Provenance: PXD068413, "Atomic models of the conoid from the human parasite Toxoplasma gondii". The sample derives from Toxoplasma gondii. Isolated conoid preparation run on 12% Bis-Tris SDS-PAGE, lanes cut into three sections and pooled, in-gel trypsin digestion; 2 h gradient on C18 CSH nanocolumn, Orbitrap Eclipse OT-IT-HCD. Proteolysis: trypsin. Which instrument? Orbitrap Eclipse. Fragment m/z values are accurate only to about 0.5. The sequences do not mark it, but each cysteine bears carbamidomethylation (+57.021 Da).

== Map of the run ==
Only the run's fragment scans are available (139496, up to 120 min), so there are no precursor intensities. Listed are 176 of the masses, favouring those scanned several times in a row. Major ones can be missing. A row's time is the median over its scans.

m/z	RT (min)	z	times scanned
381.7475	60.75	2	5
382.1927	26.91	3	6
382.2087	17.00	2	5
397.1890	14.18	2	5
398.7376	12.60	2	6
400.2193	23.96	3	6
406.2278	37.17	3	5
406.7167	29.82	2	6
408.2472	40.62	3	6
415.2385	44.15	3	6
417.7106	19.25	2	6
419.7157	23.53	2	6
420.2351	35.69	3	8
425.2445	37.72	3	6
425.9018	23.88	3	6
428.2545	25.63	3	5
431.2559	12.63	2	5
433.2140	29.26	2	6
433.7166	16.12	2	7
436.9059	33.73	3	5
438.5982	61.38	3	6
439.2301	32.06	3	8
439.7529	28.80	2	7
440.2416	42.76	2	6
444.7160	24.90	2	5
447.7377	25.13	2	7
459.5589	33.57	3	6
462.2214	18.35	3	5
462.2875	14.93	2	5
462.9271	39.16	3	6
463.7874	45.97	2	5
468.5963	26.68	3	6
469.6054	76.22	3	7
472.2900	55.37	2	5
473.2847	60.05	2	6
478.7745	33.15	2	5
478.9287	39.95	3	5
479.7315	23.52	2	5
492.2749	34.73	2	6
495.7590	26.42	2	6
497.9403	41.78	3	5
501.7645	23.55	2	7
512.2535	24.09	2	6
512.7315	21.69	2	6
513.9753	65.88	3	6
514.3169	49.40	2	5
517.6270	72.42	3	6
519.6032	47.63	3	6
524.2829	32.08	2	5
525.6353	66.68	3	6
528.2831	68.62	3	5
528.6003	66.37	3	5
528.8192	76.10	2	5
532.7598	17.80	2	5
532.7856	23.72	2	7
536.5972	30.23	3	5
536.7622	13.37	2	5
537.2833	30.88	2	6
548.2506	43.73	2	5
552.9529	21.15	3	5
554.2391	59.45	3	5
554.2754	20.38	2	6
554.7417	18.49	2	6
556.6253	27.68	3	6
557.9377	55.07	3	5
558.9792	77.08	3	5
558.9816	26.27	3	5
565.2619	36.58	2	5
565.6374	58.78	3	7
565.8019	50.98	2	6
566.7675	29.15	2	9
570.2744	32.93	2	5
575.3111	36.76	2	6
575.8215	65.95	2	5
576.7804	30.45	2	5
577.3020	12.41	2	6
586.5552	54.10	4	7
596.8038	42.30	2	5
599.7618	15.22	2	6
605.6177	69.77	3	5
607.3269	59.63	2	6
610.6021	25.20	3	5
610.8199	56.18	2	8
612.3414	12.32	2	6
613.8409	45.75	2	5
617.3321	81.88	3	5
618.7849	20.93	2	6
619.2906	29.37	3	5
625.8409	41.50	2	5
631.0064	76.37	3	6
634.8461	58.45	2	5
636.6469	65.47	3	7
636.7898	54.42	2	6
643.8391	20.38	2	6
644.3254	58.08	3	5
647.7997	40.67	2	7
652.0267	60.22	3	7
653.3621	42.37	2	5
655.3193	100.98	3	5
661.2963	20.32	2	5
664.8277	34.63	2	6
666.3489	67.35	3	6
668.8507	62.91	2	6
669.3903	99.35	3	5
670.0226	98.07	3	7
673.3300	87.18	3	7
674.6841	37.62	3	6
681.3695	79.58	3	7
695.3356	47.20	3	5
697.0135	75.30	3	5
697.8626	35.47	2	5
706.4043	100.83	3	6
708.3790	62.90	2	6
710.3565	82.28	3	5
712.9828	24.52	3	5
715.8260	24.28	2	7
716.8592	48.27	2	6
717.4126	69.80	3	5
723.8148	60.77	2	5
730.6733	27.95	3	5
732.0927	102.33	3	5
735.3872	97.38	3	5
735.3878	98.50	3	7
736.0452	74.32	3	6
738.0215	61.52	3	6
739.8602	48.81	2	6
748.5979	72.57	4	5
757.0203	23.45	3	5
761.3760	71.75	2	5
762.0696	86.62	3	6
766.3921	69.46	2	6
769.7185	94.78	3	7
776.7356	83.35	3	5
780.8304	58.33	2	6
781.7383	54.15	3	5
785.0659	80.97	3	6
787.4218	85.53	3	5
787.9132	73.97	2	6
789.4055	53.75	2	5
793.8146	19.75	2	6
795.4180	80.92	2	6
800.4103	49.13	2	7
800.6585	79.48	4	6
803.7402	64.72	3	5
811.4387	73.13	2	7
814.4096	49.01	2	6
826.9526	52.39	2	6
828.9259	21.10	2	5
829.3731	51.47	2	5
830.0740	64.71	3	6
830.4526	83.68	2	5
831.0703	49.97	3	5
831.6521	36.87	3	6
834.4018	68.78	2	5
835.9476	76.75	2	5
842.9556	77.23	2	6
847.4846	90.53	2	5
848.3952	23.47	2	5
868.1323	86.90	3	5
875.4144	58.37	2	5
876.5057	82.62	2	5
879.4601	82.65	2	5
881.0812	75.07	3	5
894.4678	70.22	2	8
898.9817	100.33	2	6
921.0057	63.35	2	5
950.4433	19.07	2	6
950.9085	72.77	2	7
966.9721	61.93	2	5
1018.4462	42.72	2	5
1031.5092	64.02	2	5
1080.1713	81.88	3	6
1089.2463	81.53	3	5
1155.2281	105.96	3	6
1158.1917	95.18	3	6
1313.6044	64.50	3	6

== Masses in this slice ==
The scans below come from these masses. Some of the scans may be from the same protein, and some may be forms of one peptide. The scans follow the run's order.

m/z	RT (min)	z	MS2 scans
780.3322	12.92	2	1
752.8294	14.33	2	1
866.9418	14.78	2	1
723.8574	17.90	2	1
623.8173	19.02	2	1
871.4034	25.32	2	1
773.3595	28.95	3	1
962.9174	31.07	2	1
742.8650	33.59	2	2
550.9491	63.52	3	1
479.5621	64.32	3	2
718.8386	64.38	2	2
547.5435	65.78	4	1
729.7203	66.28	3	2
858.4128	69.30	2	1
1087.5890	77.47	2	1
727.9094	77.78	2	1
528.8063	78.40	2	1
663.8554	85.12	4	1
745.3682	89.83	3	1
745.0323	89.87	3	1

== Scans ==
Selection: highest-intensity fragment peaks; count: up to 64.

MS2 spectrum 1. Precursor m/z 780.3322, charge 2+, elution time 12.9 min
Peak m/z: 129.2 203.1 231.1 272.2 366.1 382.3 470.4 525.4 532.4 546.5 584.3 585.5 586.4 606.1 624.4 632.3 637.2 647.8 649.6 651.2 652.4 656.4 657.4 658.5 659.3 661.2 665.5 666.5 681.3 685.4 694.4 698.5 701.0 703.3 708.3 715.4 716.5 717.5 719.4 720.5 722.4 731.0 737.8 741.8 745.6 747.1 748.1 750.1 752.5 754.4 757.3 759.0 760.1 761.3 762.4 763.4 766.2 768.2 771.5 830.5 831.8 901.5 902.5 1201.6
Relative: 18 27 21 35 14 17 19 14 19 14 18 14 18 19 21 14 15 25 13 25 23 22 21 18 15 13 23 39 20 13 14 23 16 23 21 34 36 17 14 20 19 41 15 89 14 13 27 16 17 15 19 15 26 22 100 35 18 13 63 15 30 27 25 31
First choice: TEQGNEADNAEEPR (fairly high)
Ion assignments: 272.2 y2+, 715.4 y6+, 830.5 y7+, 901.5 y8+, 1201.6 y11+, 665.5 y12++, 231.1 b2+, 659.3 b6+, 584.3 y5-NH3+, 203.1 a2+, 771.5 prec-H2O++

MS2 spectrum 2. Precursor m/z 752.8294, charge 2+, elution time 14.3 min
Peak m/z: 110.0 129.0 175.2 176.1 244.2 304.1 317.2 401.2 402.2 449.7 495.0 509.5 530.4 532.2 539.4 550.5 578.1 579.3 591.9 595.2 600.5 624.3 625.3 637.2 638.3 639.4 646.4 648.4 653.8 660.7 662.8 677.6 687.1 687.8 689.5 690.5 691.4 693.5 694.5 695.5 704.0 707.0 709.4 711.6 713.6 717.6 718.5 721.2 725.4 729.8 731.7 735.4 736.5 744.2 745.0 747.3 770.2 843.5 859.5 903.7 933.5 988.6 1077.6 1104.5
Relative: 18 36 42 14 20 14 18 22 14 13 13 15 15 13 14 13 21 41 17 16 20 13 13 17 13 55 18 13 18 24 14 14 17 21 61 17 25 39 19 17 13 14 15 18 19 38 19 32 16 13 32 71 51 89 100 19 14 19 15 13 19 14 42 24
First choice: REDEEAEEAEAAR (high)
Ion assignments: 175.2 y1+, 317.2 y3+, 646.4 y6+, 1104.5 y10+, 401.2 b3+, 859.5 b7+, 988.6 b8+, 129.0 a1+, 530.4 b4+ or b9++, 744.2 prec-H2O++

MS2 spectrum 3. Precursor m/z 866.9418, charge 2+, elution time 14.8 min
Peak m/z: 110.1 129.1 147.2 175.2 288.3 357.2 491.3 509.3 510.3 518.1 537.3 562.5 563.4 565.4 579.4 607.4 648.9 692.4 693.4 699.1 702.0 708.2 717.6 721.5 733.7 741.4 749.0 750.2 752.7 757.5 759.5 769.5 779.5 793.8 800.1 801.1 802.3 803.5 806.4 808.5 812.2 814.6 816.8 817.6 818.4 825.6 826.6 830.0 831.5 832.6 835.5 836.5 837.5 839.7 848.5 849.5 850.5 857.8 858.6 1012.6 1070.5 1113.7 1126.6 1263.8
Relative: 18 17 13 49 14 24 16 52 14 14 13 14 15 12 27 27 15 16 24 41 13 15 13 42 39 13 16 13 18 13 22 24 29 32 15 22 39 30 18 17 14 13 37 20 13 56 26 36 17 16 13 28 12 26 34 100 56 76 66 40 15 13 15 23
First choice: VEQLHNPDYKPGAHK (high)
Ion assignments: 147.2 y1+, 509.3 y5+, 1012.6 y9+, 1126.6 y10+, 1263.8 y11+, 817.6 y14++, 357.2 b3+, 607.4 b5+, 721.5 b6+, 129.1 y1-H2O+, 491.3 y5-H2O+, 579.4 a5+, 693.4 a6+, 857.8 prec-H2O++, 110.1 imm(H), 510.3 y5+ M+1

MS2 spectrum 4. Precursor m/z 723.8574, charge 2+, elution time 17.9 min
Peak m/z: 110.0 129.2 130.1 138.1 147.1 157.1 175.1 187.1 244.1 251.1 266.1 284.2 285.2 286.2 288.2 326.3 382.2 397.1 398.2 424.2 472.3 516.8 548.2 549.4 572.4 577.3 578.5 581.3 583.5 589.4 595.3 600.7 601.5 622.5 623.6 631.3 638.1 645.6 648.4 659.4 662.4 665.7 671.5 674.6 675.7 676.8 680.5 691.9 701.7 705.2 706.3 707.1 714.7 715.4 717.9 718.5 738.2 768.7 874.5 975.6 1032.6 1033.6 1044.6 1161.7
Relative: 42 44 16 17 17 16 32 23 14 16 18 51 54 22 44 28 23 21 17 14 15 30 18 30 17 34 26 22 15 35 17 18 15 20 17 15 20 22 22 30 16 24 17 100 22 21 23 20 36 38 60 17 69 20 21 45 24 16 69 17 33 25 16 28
First choice: VGEEGEKETAELR (high)
Ion assignments: 175.1 y1+, 288.2 y2+, 589.4 y5+, 718.5 y6+, 975.6 y8+, 1032.6 y9+, 516.8 y9++, 1161.7 y10+, 581.3 y10++, 674.6 y12++, 157.1 b2+, 286.2 b3+, 472.3 b5+, 397.1 b4-H2O+, 129.2 a2+, 572.4 y5-NH3+ or y10-H2O++, 714.7 prec-H2O++, 1033.6 y9+ M+1

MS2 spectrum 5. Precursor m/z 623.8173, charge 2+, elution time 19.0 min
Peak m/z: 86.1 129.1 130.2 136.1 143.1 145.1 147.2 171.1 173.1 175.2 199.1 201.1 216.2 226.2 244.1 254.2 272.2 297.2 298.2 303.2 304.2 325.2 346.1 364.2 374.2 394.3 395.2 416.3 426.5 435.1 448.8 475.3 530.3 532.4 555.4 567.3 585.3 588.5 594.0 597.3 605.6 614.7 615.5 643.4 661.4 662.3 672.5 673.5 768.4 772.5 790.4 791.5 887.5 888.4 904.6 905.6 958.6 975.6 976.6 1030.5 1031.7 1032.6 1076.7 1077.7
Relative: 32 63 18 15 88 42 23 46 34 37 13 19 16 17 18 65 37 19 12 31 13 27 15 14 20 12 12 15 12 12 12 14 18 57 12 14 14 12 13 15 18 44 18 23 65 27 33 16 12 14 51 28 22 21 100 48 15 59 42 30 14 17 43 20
First choice: GLTANEEGTAGVK (high)
Ion assignments: 147.2 y1+, 303.2 y3+, 374.2 y4+, 475.3 y5+, 532.4 y6+, 661.4 y7+, 790.4 y8+, 904.6 y9+, 975.6 y10+, 1076.7 y11+, 171.1 b2+, 272.2 b3+, 129.1 y1-H2O+, 643.4 y7-H2O+, 254.2 b3-H2O+, 325.2 b4-H2O+, 143.1 a2+, 244.1 a3+, 772.5 b8+ or y8-H2O+, 614.7 prec-H2O++, 86.1 imm(L/I), 662.3 y7+ M+1, 791.5 y8+ M+1, 905.6 y9+ M+1, 976.6 y10+ M+1, 1077.7 y11+ M+1

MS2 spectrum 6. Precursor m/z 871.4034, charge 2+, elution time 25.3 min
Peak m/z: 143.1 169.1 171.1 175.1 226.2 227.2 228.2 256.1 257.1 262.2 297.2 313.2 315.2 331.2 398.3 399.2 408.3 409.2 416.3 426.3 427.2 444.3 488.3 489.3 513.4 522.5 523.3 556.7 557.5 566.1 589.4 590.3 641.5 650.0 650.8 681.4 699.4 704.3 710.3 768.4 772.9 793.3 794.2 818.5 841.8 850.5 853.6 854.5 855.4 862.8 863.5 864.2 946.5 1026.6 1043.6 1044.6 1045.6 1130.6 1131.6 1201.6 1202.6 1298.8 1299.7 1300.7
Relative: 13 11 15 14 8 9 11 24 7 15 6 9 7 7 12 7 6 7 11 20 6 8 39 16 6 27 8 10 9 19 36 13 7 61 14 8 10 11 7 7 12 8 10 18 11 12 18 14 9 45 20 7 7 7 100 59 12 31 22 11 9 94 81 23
First choice: GLGSEPASPQNDTPESR (high)
Ion assignments: 175.1 y1+, 262.2 y2+, 488.3 y4+, 589.4 y5+, 704.3 y6+, 818.5 y7+, 946.5 y8+, 1043.6 y9+, 522.5 y9++, 1130.6 y10+, 566.1 y10++, 1201.6 y11+, 1298.8 y12+, 650.0 y12++, 171.1 b2+, 228.2 b3+, 315.2 b4+, 444.3 b5+, 699.4 b8+, 1026.6 y9-NH3+, 297.2 b4-H2O+, 426.3 b5-H2O+, 681.4 b8-H2O+, 143.1 a2+, 416.3 a5+, 768.4 a9+, 862.8 prec-H2O++, 427.2 b5-H2O+ M+1, 489.3 y4+ M+1, 590.3 y5+ M+1, 1044.6 y9+ M+1, 1131.6 y10+ M+1, 1202.6 y11+ M+1, 1299.7 y12+ M+1

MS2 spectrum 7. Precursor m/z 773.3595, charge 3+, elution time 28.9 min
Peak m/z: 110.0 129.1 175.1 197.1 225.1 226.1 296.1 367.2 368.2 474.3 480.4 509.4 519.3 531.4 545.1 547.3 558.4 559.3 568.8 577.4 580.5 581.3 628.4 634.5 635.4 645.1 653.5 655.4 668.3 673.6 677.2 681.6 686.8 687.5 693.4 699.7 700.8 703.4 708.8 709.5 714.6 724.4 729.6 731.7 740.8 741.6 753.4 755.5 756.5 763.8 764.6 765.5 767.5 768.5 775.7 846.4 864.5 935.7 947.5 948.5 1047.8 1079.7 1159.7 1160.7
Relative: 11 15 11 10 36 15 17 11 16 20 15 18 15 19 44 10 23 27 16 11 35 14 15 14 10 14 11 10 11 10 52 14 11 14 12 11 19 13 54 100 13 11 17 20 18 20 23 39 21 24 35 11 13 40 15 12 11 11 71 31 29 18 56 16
First choice: SHAALLEHTGAAPDPSEDGTEGR (high)
Ion assignments: 519.3 y5+, 634.5 y6+, 947.5 y9+, 474.3 y9++, 1047.8 y21++, 225.1 b2+, 296.1 b3+, 367.2 b4+, 480.4 b5+, 509.4 b10++, 545.1 b11++, 1159.7 b12+, 686.8 b14++, 197.1 a2+, 580.5 y11++ or b12++, 767.5 prec-H2O+++, 110.0 imm(H), 948.5 y9+ M+1, 1160.7 b12+ M+1

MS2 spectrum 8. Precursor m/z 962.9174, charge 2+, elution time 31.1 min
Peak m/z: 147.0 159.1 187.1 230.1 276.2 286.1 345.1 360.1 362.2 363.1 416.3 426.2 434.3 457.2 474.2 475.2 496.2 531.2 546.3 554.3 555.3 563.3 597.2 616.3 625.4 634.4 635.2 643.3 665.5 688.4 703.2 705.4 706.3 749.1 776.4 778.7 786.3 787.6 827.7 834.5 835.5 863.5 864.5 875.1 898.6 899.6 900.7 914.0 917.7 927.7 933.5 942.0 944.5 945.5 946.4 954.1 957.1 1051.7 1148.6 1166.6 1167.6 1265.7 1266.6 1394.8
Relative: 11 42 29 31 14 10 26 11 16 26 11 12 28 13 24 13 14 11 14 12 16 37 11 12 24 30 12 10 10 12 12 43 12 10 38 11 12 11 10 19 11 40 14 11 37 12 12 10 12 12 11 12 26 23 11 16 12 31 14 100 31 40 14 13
First choice: SVNDDEVDSTSAAAEASEK (high)
Ion assignments: 147.0 y1+, 276.2 y2+, 363.1 y3+, 434.3 y4+, 563.3 y5+, 634.4 y6+, 705.4 y7+, 776.4 y8+, 863.5 y9+, 1051.7 y11+, 1166.6 y12+, 1265.7 y13+, 1394.8 y14+, 187.1 b2+, 416.3 b4+, 531.2 b5+, 546.3 y5-NH3+, 688.4 y7-NH3+, 643.3 b6-NH3+, 944.5 b9-NH3+, 159.1 a2+, 954.1 prec-H2O++, 635.2 y6+ M+1, 706.3 y7+ M+1, 864.5 y9+ M+1, 1167.6 y12+ M+1, 1266.6 y13+ M+1

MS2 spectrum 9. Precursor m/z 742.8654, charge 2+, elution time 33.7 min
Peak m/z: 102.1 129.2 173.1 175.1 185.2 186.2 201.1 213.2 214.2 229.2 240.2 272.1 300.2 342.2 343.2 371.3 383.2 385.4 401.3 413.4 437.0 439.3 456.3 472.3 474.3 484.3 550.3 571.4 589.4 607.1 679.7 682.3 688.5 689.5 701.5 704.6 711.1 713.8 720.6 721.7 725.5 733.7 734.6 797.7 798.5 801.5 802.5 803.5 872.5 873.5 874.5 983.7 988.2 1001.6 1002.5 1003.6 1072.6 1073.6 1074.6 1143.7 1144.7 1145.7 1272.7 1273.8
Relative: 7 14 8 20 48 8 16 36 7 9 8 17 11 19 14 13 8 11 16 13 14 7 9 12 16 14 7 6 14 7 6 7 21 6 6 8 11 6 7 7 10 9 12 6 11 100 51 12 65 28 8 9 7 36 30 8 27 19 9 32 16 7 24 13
First choice: IVEAAEAPDDEAVR (high)
Ion assignments: 175.1 y1+, 474.3 y4+, 589.4 y5+, 704.6 y6+, 801.5 y7+, 401.3 y7++, 872.5 y8+, 437.0 y8++, 1001.6 y9+, 1072.6 y10+, 1143.7 y11+, 1272.7 y12+, 213.2 b2+, 342.2 b3+, 413.4 b4+, 484.3 b5+, 571.4 y5-H2O+, 185.2 a2+, 385.4 a4+, 456.3 a5+ or y4-H2O+, 733.7 prec-H2O++, 802.5 y7+ M+1, 873.5 y8+ M+1, 1073.6 y10+ M+1, 1144.7 y11+ M+1, 1273.8 y12+ M+1

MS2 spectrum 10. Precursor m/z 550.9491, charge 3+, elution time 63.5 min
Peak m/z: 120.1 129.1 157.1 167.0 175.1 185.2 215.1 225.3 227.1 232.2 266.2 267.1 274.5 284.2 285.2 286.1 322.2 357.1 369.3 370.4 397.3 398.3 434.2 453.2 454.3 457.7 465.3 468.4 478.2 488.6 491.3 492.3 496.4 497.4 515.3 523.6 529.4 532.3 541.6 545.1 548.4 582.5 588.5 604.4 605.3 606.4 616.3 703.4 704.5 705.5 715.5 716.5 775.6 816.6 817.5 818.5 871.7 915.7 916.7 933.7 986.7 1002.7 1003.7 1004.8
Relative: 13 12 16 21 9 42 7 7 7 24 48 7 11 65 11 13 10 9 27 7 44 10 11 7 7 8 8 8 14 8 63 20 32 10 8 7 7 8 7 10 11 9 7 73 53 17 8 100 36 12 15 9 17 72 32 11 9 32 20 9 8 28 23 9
First choice: KLDPQFM[Oxidation]GLGPEFR (high)
Ion assignments: 175.1 y1+, 322.2 y2+, 548.4 y4+, 775.6 y7+, 357.1 b3+, 454.3 b4+, 582.5 b5+, 523.6 b9++, 157.1 y1-H2O+, 434.2 y3-NH3+, 225.3 b2-NH3+, 545.1 prec-H2O+++, 120.1 imm(F)

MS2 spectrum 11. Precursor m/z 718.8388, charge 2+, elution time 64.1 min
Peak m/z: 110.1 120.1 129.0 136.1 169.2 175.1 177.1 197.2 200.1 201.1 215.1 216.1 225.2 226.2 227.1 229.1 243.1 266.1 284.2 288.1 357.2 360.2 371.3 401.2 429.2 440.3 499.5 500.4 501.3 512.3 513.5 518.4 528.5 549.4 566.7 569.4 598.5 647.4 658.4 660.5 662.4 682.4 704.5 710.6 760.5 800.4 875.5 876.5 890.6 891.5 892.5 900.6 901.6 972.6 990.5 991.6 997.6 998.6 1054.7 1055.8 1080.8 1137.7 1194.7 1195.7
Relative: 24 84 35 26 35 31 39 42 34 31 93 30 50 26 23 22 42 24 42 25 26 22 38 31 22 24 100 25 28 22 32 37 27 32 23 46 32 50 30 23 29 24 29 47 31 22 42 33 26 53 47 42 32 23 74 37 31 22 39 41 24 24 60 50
First choice: ELGFDDIEFSHK (high)
Ion assignments: 284.2 y2+, 371.3 y3+, 518.4 y4+, 647.4 y5+, 760.5 y6+, 875.5 y7+, 990.5 y8+, 1137.7 y9+, 569.4 y9++, 1194.7 y10+, 243.1 b2+, 501.3 y4-NH3+, 972.6 y8-H2O+, 225.2 b2-H2O+, 429.2 b4-H2O+, 215.1 a2+, 110.1 imm(H), 120.1 imm(F), 991.6 y8+ M+1, 1195.7 y10+ M+1

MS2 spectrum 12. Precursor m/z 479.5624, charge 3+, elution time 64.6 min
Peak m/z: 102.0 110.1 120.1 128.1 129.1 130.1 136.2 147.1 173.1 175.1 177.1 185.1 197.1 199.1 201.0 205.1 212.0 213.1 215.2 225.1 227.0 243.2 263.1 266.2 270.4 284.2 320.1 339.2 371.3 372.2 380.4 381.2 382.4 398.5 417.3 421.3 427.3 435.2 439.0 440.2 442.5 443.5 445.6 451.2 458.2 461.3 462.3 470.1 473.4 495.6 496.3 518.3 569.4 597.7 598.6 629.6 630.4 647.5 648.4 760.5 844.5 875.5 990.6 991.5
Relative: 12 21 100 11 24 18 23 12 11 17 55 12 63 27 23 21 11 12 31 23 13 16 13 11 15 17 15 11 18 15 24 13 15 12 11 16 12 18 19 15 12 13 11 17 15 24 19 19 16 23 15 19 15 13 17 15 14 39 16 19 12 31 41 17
The same neutral mass as scan 11, in a different charge state. The peaks in common include that scan's y2+, y3+, y4+, y5+, y6+, y7+, y8+ and y9++.
First choice: ELGFDDIEFSHK (high)
Ion assignments: 284.2 y2+, 371.3 y3+, 518.3 y4+, 647.5 y5+, 760.5 y6+, 875.5 y7+, 990.6 y8+, 569.4 y9++, 243.2 b2+, 339.2 b6++, 215.2 a2+, 110.1 imm(H), 120.1 imm(F), 648.4 y5+ M+1, 991.5 y8+ M+1

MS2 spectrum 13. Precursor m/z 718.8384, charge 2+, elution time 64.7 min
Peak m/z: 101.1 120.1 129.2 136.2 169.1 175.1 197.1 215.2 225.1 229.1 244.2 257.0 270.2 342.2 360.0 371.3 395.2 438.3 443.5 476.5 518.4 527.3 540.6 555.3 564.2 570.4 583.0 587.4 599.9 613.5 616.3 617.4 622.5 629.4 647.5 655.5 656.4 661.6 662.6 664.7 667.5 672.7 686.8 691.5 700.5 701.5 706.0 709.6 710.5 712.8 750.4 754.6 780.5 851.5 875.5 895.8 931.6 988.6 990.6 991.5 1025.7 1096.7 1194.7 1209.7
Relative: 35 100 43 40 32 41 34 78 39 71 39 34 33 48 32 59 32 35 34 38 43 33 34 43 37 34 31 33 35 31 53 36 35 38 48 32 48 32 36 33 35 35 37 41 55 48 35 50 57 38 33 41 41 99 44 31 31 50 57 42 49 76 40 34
Same precursor as scan 11. The peaks in common include that scan's y3+, y4+, y5+, y7+, y8+ and y10+.
First choice: ELGFDDIEFSHK (high)
Ion assignments: 371.3 y3+, 518.4 y4+, 647.5 y5+, 875.5 y7+, 438.3 y7++, 990.6 y8+, 1194.7 y10+, 129.2 y1-H2O+, 215.2 a2+, 120.1 imm(F), 991.5 y8+ M+1

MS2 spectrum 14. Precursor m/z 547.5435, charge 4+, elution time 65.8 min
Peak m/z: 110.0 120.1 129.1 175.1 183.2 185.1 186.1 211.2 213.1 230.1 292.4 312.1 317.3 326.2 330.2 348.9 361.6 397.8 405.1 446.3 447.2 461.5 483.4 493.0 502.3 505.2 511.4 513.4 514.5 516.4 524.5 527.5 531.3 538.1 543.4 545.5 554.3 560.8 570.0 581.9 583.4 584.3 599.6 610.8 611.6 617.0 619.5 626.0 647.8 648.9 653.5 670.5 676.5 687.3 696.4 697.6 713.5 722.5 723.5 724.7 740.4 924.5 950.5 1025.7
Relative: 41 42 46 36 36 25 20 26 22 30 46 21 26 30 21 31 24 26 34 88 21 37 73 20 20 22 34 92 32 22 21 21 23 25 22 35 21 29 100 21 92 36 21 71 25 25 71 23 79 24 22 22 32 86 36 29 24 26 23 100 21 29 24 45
First choice: GATQSSHAPLVLTDLLHSSPR (high)
Ion assignments: 175.1 y1+, 446.3 y4+, 583.4 y5+, 292.4 y5++, 696.4 y6+, 348.9 y6++, 924.5 y8+, 1025.7 y9+, 513.4 y9++, 570.0 y10++, 619.5 y11++, 724.7 y13++, 483.4 y13+++, 653.5 y18+++, 687.3 y19+++, 129.1 b2+, 230.1 b3+, 740.4 b8+, 950.5 b10+, 560.8 y10-H2O++, 722.5 b8-H2O+, 516.4 b11-H2O++, 330.2 a4+, 581.9 b12++ or y16+++, 610.8 y17+++ or b18+++, 543.4 prec-H2O++++, 110.0 imm(H), 447.2 y4+ M+1, 584.3 y5+ M+1

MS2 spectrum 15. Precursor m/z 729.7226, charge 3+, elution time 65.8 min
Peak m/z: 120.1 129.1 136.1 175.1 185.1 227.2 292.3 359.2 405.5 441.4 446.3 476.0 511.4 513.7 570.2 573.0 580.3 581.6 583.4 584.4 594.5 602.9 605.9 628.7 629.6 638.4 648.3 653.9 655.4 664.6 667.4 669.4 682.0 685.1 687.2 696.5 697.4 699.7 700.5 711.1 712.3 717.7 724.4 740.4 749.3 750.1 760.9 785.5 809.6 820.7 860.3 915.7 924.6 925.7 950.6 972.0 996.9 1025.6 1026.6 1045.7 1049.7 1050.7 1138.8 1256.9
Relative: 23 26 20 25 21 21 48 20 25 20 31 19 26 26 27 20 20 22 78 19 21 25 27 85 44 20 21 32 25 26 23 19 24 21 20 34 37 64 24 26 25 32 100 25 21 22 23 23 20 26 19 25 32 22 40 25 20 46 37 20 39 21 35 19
The same neutral mass as scan 14, at another charge and at about the same time. Shared peaks include scan 14's y5+, y5++, y6+, y8+, y9+, y9++, y10++ and y19+++.
First choice: GATQSSHAPLVLTDLLHSSPR (high)
Ion assignments: 175.1 y1+, 359.2 y3+, 446.3 y4+, 583.4 y5+, 292.3 y5++, 696.5 y6+, 809.6 y7+, 405.5 y7++, 924.6 y8+, 1025.6 y9+, 513.7 y9++, 1138.8 y10+, 570.2 y10++, 915.7 y17++, 687.2 y19+++, 711.1 y20+++, 129.1 b2+, 669.4 b7+, 740.4 b8+, 950.6 b10+, 476.0 b10++, 1049.7 b11+, 573.0 b12-H2O++, 584.4 y5+ M+1, 925.7 y8+ M+1, 1026.6 y9+ M+1, 1050.7 b11+ M+1

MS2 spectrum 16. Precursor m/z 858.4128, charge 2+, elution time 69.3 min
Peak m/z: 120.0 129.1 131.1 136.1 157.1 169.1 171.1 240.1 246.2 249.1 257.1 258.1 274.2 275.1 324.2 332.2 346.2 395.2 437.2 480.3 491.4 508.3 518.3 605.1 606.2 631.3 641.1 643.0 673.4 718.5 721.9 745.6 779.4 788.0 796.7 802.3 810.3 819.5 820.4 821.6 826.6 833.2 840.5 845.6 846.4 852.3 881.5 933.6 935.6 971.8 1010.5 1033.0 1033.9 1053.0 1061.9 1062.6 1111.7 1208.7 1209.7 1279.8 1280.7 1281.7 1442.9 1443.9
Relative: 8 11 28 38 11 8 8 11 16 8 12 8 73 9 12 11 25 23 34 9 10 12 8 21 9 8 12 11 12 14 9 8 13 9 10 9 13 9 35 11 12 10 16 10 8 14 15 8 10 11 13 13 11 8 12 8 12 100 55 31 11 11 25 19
First choice: LCYAPTEYSLEIEK (high)
Ion assignments: 518.3 y4+, 631.3 y5+, 718.5 y6+, 881.5 y7+, 1010.5 y8+, 1111.7 y9+, 1208.7 y10+, 1279.8 y11+, 1442.9 y12+, 721.9 y12++, 274.2 b2+, 437.2 b3+, 508.3 b4+, 246.2 a2+, 480.3 a4+, 605.1 y10++ or b5+, 136.1 imm(Y), 1209.7 y10+ M+1, 1280.7 y11+ M+1, 1443.9 y12+ M+1

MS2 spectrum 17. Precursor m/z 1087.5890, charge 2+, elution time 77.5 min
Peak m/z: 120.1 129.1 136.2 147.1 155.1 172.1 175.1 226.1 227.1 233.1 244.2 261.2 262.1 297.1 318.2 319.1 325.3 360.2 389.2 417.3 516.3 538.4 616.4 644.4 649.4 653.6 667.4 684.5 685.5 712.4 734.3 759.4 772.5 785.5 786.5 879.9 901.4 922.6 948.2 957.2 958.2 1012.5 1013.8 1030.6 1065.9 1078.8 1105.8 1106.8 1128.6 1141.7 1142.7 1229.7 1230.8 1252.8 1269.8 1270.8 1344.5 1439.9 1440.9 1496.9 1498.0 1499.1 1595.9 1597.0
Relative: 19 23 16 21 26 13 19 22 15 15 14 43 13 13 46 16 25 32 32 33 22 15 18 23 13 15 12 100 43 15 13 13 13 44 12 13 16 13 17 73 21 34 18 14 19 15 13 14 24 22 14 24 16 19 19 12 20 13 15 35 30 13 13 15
First choice: none found

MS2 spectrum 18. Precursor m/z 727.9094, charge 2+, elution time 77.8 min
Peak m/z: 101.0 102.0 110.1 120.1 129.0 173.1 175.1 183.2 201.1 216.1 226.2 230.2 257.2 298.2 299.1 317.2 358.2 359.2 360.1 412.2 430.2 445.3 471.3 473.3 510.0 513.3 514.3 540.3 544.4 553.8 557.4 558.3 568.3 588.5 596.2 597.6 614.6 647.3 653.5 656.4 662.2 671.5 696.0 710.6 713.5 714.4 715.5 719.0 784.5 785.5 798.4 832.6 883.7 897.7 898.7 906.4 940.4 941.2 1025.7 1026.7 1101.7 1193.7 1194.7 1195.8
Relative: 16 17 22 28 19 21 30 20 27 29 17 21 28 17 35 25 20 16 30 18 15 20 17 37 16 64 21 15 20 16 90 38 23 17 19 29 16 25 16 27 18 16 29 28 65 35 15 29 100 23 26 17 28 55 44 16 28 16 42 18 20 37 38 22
First choice: SLTQQLAGVPWVR (high)
Ion assignments: 175.1 y1+, 557.4 y4+, 656.4 y5+, 713.5 y6+, 784.5 y7+, 897.7 y8+, 1025.7 y9+, 513.3 y9++, 201.1 b2+, 430.2 b4+, 671.5 b6+, 257.2 y2-NH3+, 183.2 b2-H2O+, 412.2 b4-H2O+, 653.5 b6-H2O+, 173.1 a2+, 540.3 b5-H2O+ or y4-NH3+, 719.0 prec-H2O++, 714.4 y6+ M+1, 785.5 y7+ M+1, 1026.7 y9+ M+1

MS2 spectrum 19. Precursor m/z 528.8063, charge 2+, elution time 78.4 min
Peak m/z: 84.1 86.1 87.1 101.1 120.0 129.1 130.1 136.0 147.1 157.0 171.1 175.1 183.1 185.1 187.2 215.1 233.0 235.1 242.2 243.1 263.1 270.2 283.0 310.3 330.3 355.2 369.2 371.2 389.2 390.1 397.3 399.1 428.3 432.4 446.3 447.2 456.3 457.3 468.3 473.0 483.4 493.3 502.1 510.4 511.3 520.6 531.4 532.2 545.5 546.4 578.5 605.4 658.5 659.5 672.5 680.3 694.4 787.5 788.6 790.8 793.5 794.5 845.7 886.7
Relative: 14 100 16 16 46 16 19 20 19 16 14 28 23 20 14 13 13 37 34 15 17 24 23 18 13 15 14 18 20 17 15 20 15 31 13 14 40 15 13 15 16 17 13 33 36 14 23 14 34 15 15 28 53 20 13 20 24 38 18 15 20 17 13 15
First choice: none found

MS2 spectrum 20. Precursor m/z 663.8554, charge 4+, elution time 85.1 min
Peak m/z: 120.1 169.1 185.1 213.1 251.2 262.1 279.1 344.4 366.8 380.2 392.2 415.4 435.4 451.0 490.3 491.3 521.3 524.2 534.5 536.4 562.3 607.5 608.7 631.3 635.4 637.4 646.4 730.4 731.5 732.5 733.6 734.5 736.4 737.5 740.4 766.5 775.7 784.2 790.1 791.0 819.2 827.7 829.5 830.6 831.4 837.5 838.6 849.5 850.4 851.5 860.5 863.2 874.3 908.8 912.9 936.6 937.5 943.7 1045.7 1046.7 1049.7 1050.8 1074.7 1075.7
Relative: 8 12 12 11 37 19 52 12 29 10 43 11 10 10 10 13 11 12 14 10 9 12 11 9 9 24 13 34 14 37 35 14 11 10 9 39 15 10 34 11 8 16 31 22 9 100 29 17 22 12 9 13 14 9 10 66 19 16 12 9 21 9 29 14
First choice: EREESVVVASLEHLPASSPTVLFR (high)
Ion assignments: 435.4 y3+, 534.5 y4+, 635.4 y5+, 732.5 y6+, 366.8 y6++, 1074.7 y10+, 784.2 y14++, 827.7 y15++, 863.2 y16++, 912.9 y17++, 631.3 b5+, 730.4 b6+, 829.5 b7+, 874.3 b16++, 740.4 b21+++, 908.8 b17-H2O++, 415.4 b7++ or b3+, 790.1 b14++ or y22+++, 120.1 imm(F), 731.5 b6+ M+1, 1075.7 y10+ M+1

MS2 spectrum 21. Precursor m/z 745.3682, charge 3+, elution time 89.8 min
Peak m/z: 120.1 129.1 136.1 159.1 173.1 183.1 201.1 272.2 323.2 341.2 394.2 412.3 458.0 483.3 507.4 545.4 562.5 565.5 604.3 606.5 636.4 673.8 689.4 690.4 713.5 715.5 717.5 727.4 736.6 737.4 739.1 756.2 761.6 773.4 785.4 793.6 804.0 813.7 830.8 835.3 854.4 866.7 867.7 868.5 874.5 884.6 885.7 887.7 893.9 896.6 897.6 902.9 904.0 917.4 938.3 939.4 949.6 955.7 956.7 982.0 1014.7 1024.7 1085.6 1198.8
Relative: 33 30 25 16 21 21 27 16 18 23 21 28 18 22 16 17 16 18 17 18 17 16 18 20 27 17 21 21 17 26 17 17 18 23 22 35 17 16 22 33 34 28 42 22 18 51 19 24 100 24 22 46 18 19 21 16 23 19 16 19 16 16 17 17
First choice: EAASAAFEEELAQLHATLM[Oxidation]GK isolated at M+1 (high)
Ion assignments: 565.5 y5+, 636.4 y6+, 773.4 y7+, 1014.7 y9+, 1085.6 y10+, 1198.8 y11+, 793.6 y14++, 902.9 y16++, 938.3 y17++, 982.0 y18++, 201.1 b2+, 272.2 b3+, 835.3 b16++, 129.1 y1-H2O+, 183.1 b2-H2O+, 341.2 b4-H2O+, 483.3 b6-H2O+, 173.1 a2+, 739.1 prec-H2O+++, 120.1 imm(F)

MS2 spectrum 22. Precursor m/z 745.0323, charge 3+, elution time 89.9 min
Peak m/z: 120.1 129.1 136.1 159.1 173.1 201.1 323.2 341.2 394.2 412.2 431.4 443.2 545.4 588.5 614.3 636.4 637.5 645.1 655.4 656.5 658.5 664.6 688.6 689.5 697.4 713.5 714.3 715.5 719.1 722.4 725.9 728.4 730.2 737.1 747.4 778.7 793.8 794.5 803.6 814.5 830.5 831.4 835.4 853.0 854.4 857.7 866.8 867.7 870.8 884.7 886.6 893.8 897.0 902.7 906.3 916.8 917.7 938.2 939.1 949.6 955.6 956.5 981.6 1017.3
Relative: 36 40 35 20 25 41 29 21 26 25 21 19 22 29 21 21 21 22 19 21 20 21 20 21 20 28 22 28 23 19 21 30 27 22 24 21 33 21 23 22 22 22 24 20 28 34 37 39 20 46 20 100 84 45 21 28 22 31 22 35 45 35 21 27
First choice: EAASAAFEEELAQLHATLM[Oxidation]GK (high)
Ion assignments: 636.4 y6+, 886.6 y8+, 664.6 y12++, 793.8 y14++, 866.8 y15++, 902.7 y16++, 938.2 y17++, 981.6 y18++, 1017.3 y19++, 201.1 b2+, 906.3 b9+, 835.4 b16++, 129.1 y1-H2O+, 341.2 b4-H2O+, 412.2 b5-H2O+, 173.1 a2+, 120.1 imm(F)

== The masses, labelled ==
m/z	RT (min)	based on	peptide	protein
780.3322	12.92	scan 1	TEQGNEADNAEEPR	Uncharacterized protein (S8GTQ4)
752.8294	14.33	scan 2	REDEEAEEAEAAR	Uncharacterized protein (S8GRI2)
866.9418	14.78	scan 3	VEQLHNPDYKPGAHK	Uncharacterized protein (S8GTQ4)
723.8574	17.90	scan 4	VGEEGEKETAELR	Uncharacterized protein (S8GRI2)
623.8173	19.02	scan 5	GLTANEEGTAGVK	Uncharacterized protein (S8GTQ4)
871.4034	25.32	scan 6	GLGSEPASPQNDTPESR	Uncharacterized protein (S8GTQ4)
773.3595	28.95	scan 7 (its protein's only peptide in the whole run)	SHAALLEHTGAAPDPSEDGTEGR	RPS15 (rests on one peptide)
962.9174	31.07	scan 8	SVNDDEVDSTSAAAEASEK	Uncharacterized protein (S8GTQ4)
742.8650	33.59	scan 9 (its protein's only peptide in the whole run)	IVEAAEAPDDEAVR	G-patch domain-containing protein (A0A125YSV9) (rests on one peptide)
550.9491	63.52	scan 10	KLDPQFM[Oxidation]GLGPEFR	POLR2D
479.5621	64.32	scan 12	ELGFDDIEFSHK	Uncharacterized protein (S8GTQ4)
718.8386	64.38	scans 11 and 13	ELGFDDIEFSHK	Uncharacterized protein (S8GTQ4)
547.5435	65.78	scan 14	GATQSSHAPLVLTDLLHSSPR	Uncharacterized protein (S8GRI2)
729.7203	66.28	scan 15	GATQSSHAPLVLTDLLHSSPR	Uncharacterized protein (S8GRI2)
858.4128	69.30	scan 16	LCYAPTEYSLEIEK	Uncharacterized protein (S8GTQ4)
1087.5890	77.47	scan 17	unlabelled	-
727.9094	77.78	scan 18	SLTQQLAGVPWVR	Uncharacterized protein (S8GRI2)
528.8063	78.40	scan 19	unlabelled	-
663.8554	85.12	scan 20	EREESVVVASLEHLPASSPTVLFR	Uncharacterized protein (S8GRI2)
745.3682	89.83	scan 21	EAASAAFEEELAQLHATLM[Oxidation]GK isolated at M+1	Uncharacterized protein (S8GRI2)
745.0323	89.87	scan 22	EAASAAFEEELAQLHATLM[Oxidation]GK	Uncharacterized protein (S8GRI2)

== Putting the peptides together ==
- Scans 1, 3, 5, 6, 8, 11, 12, 13 and 16: 7 peptides of Uncharacterized protein (TGME49_220900, S8GTQ4). These scans cover residues 82-95, 120-138, 170-199, 501-515 and 679-704 of its 706 residues.
- Scans 2, 4, 14, 15, 18, 20, 21 and 22: 6 peptides of Uncharacterized protein (TGME49_213010, S8GRI2). These scans cover residues 64-84, 137-149, 209-232, 726-738, 819-831 and 908-928 of its 1036 residues.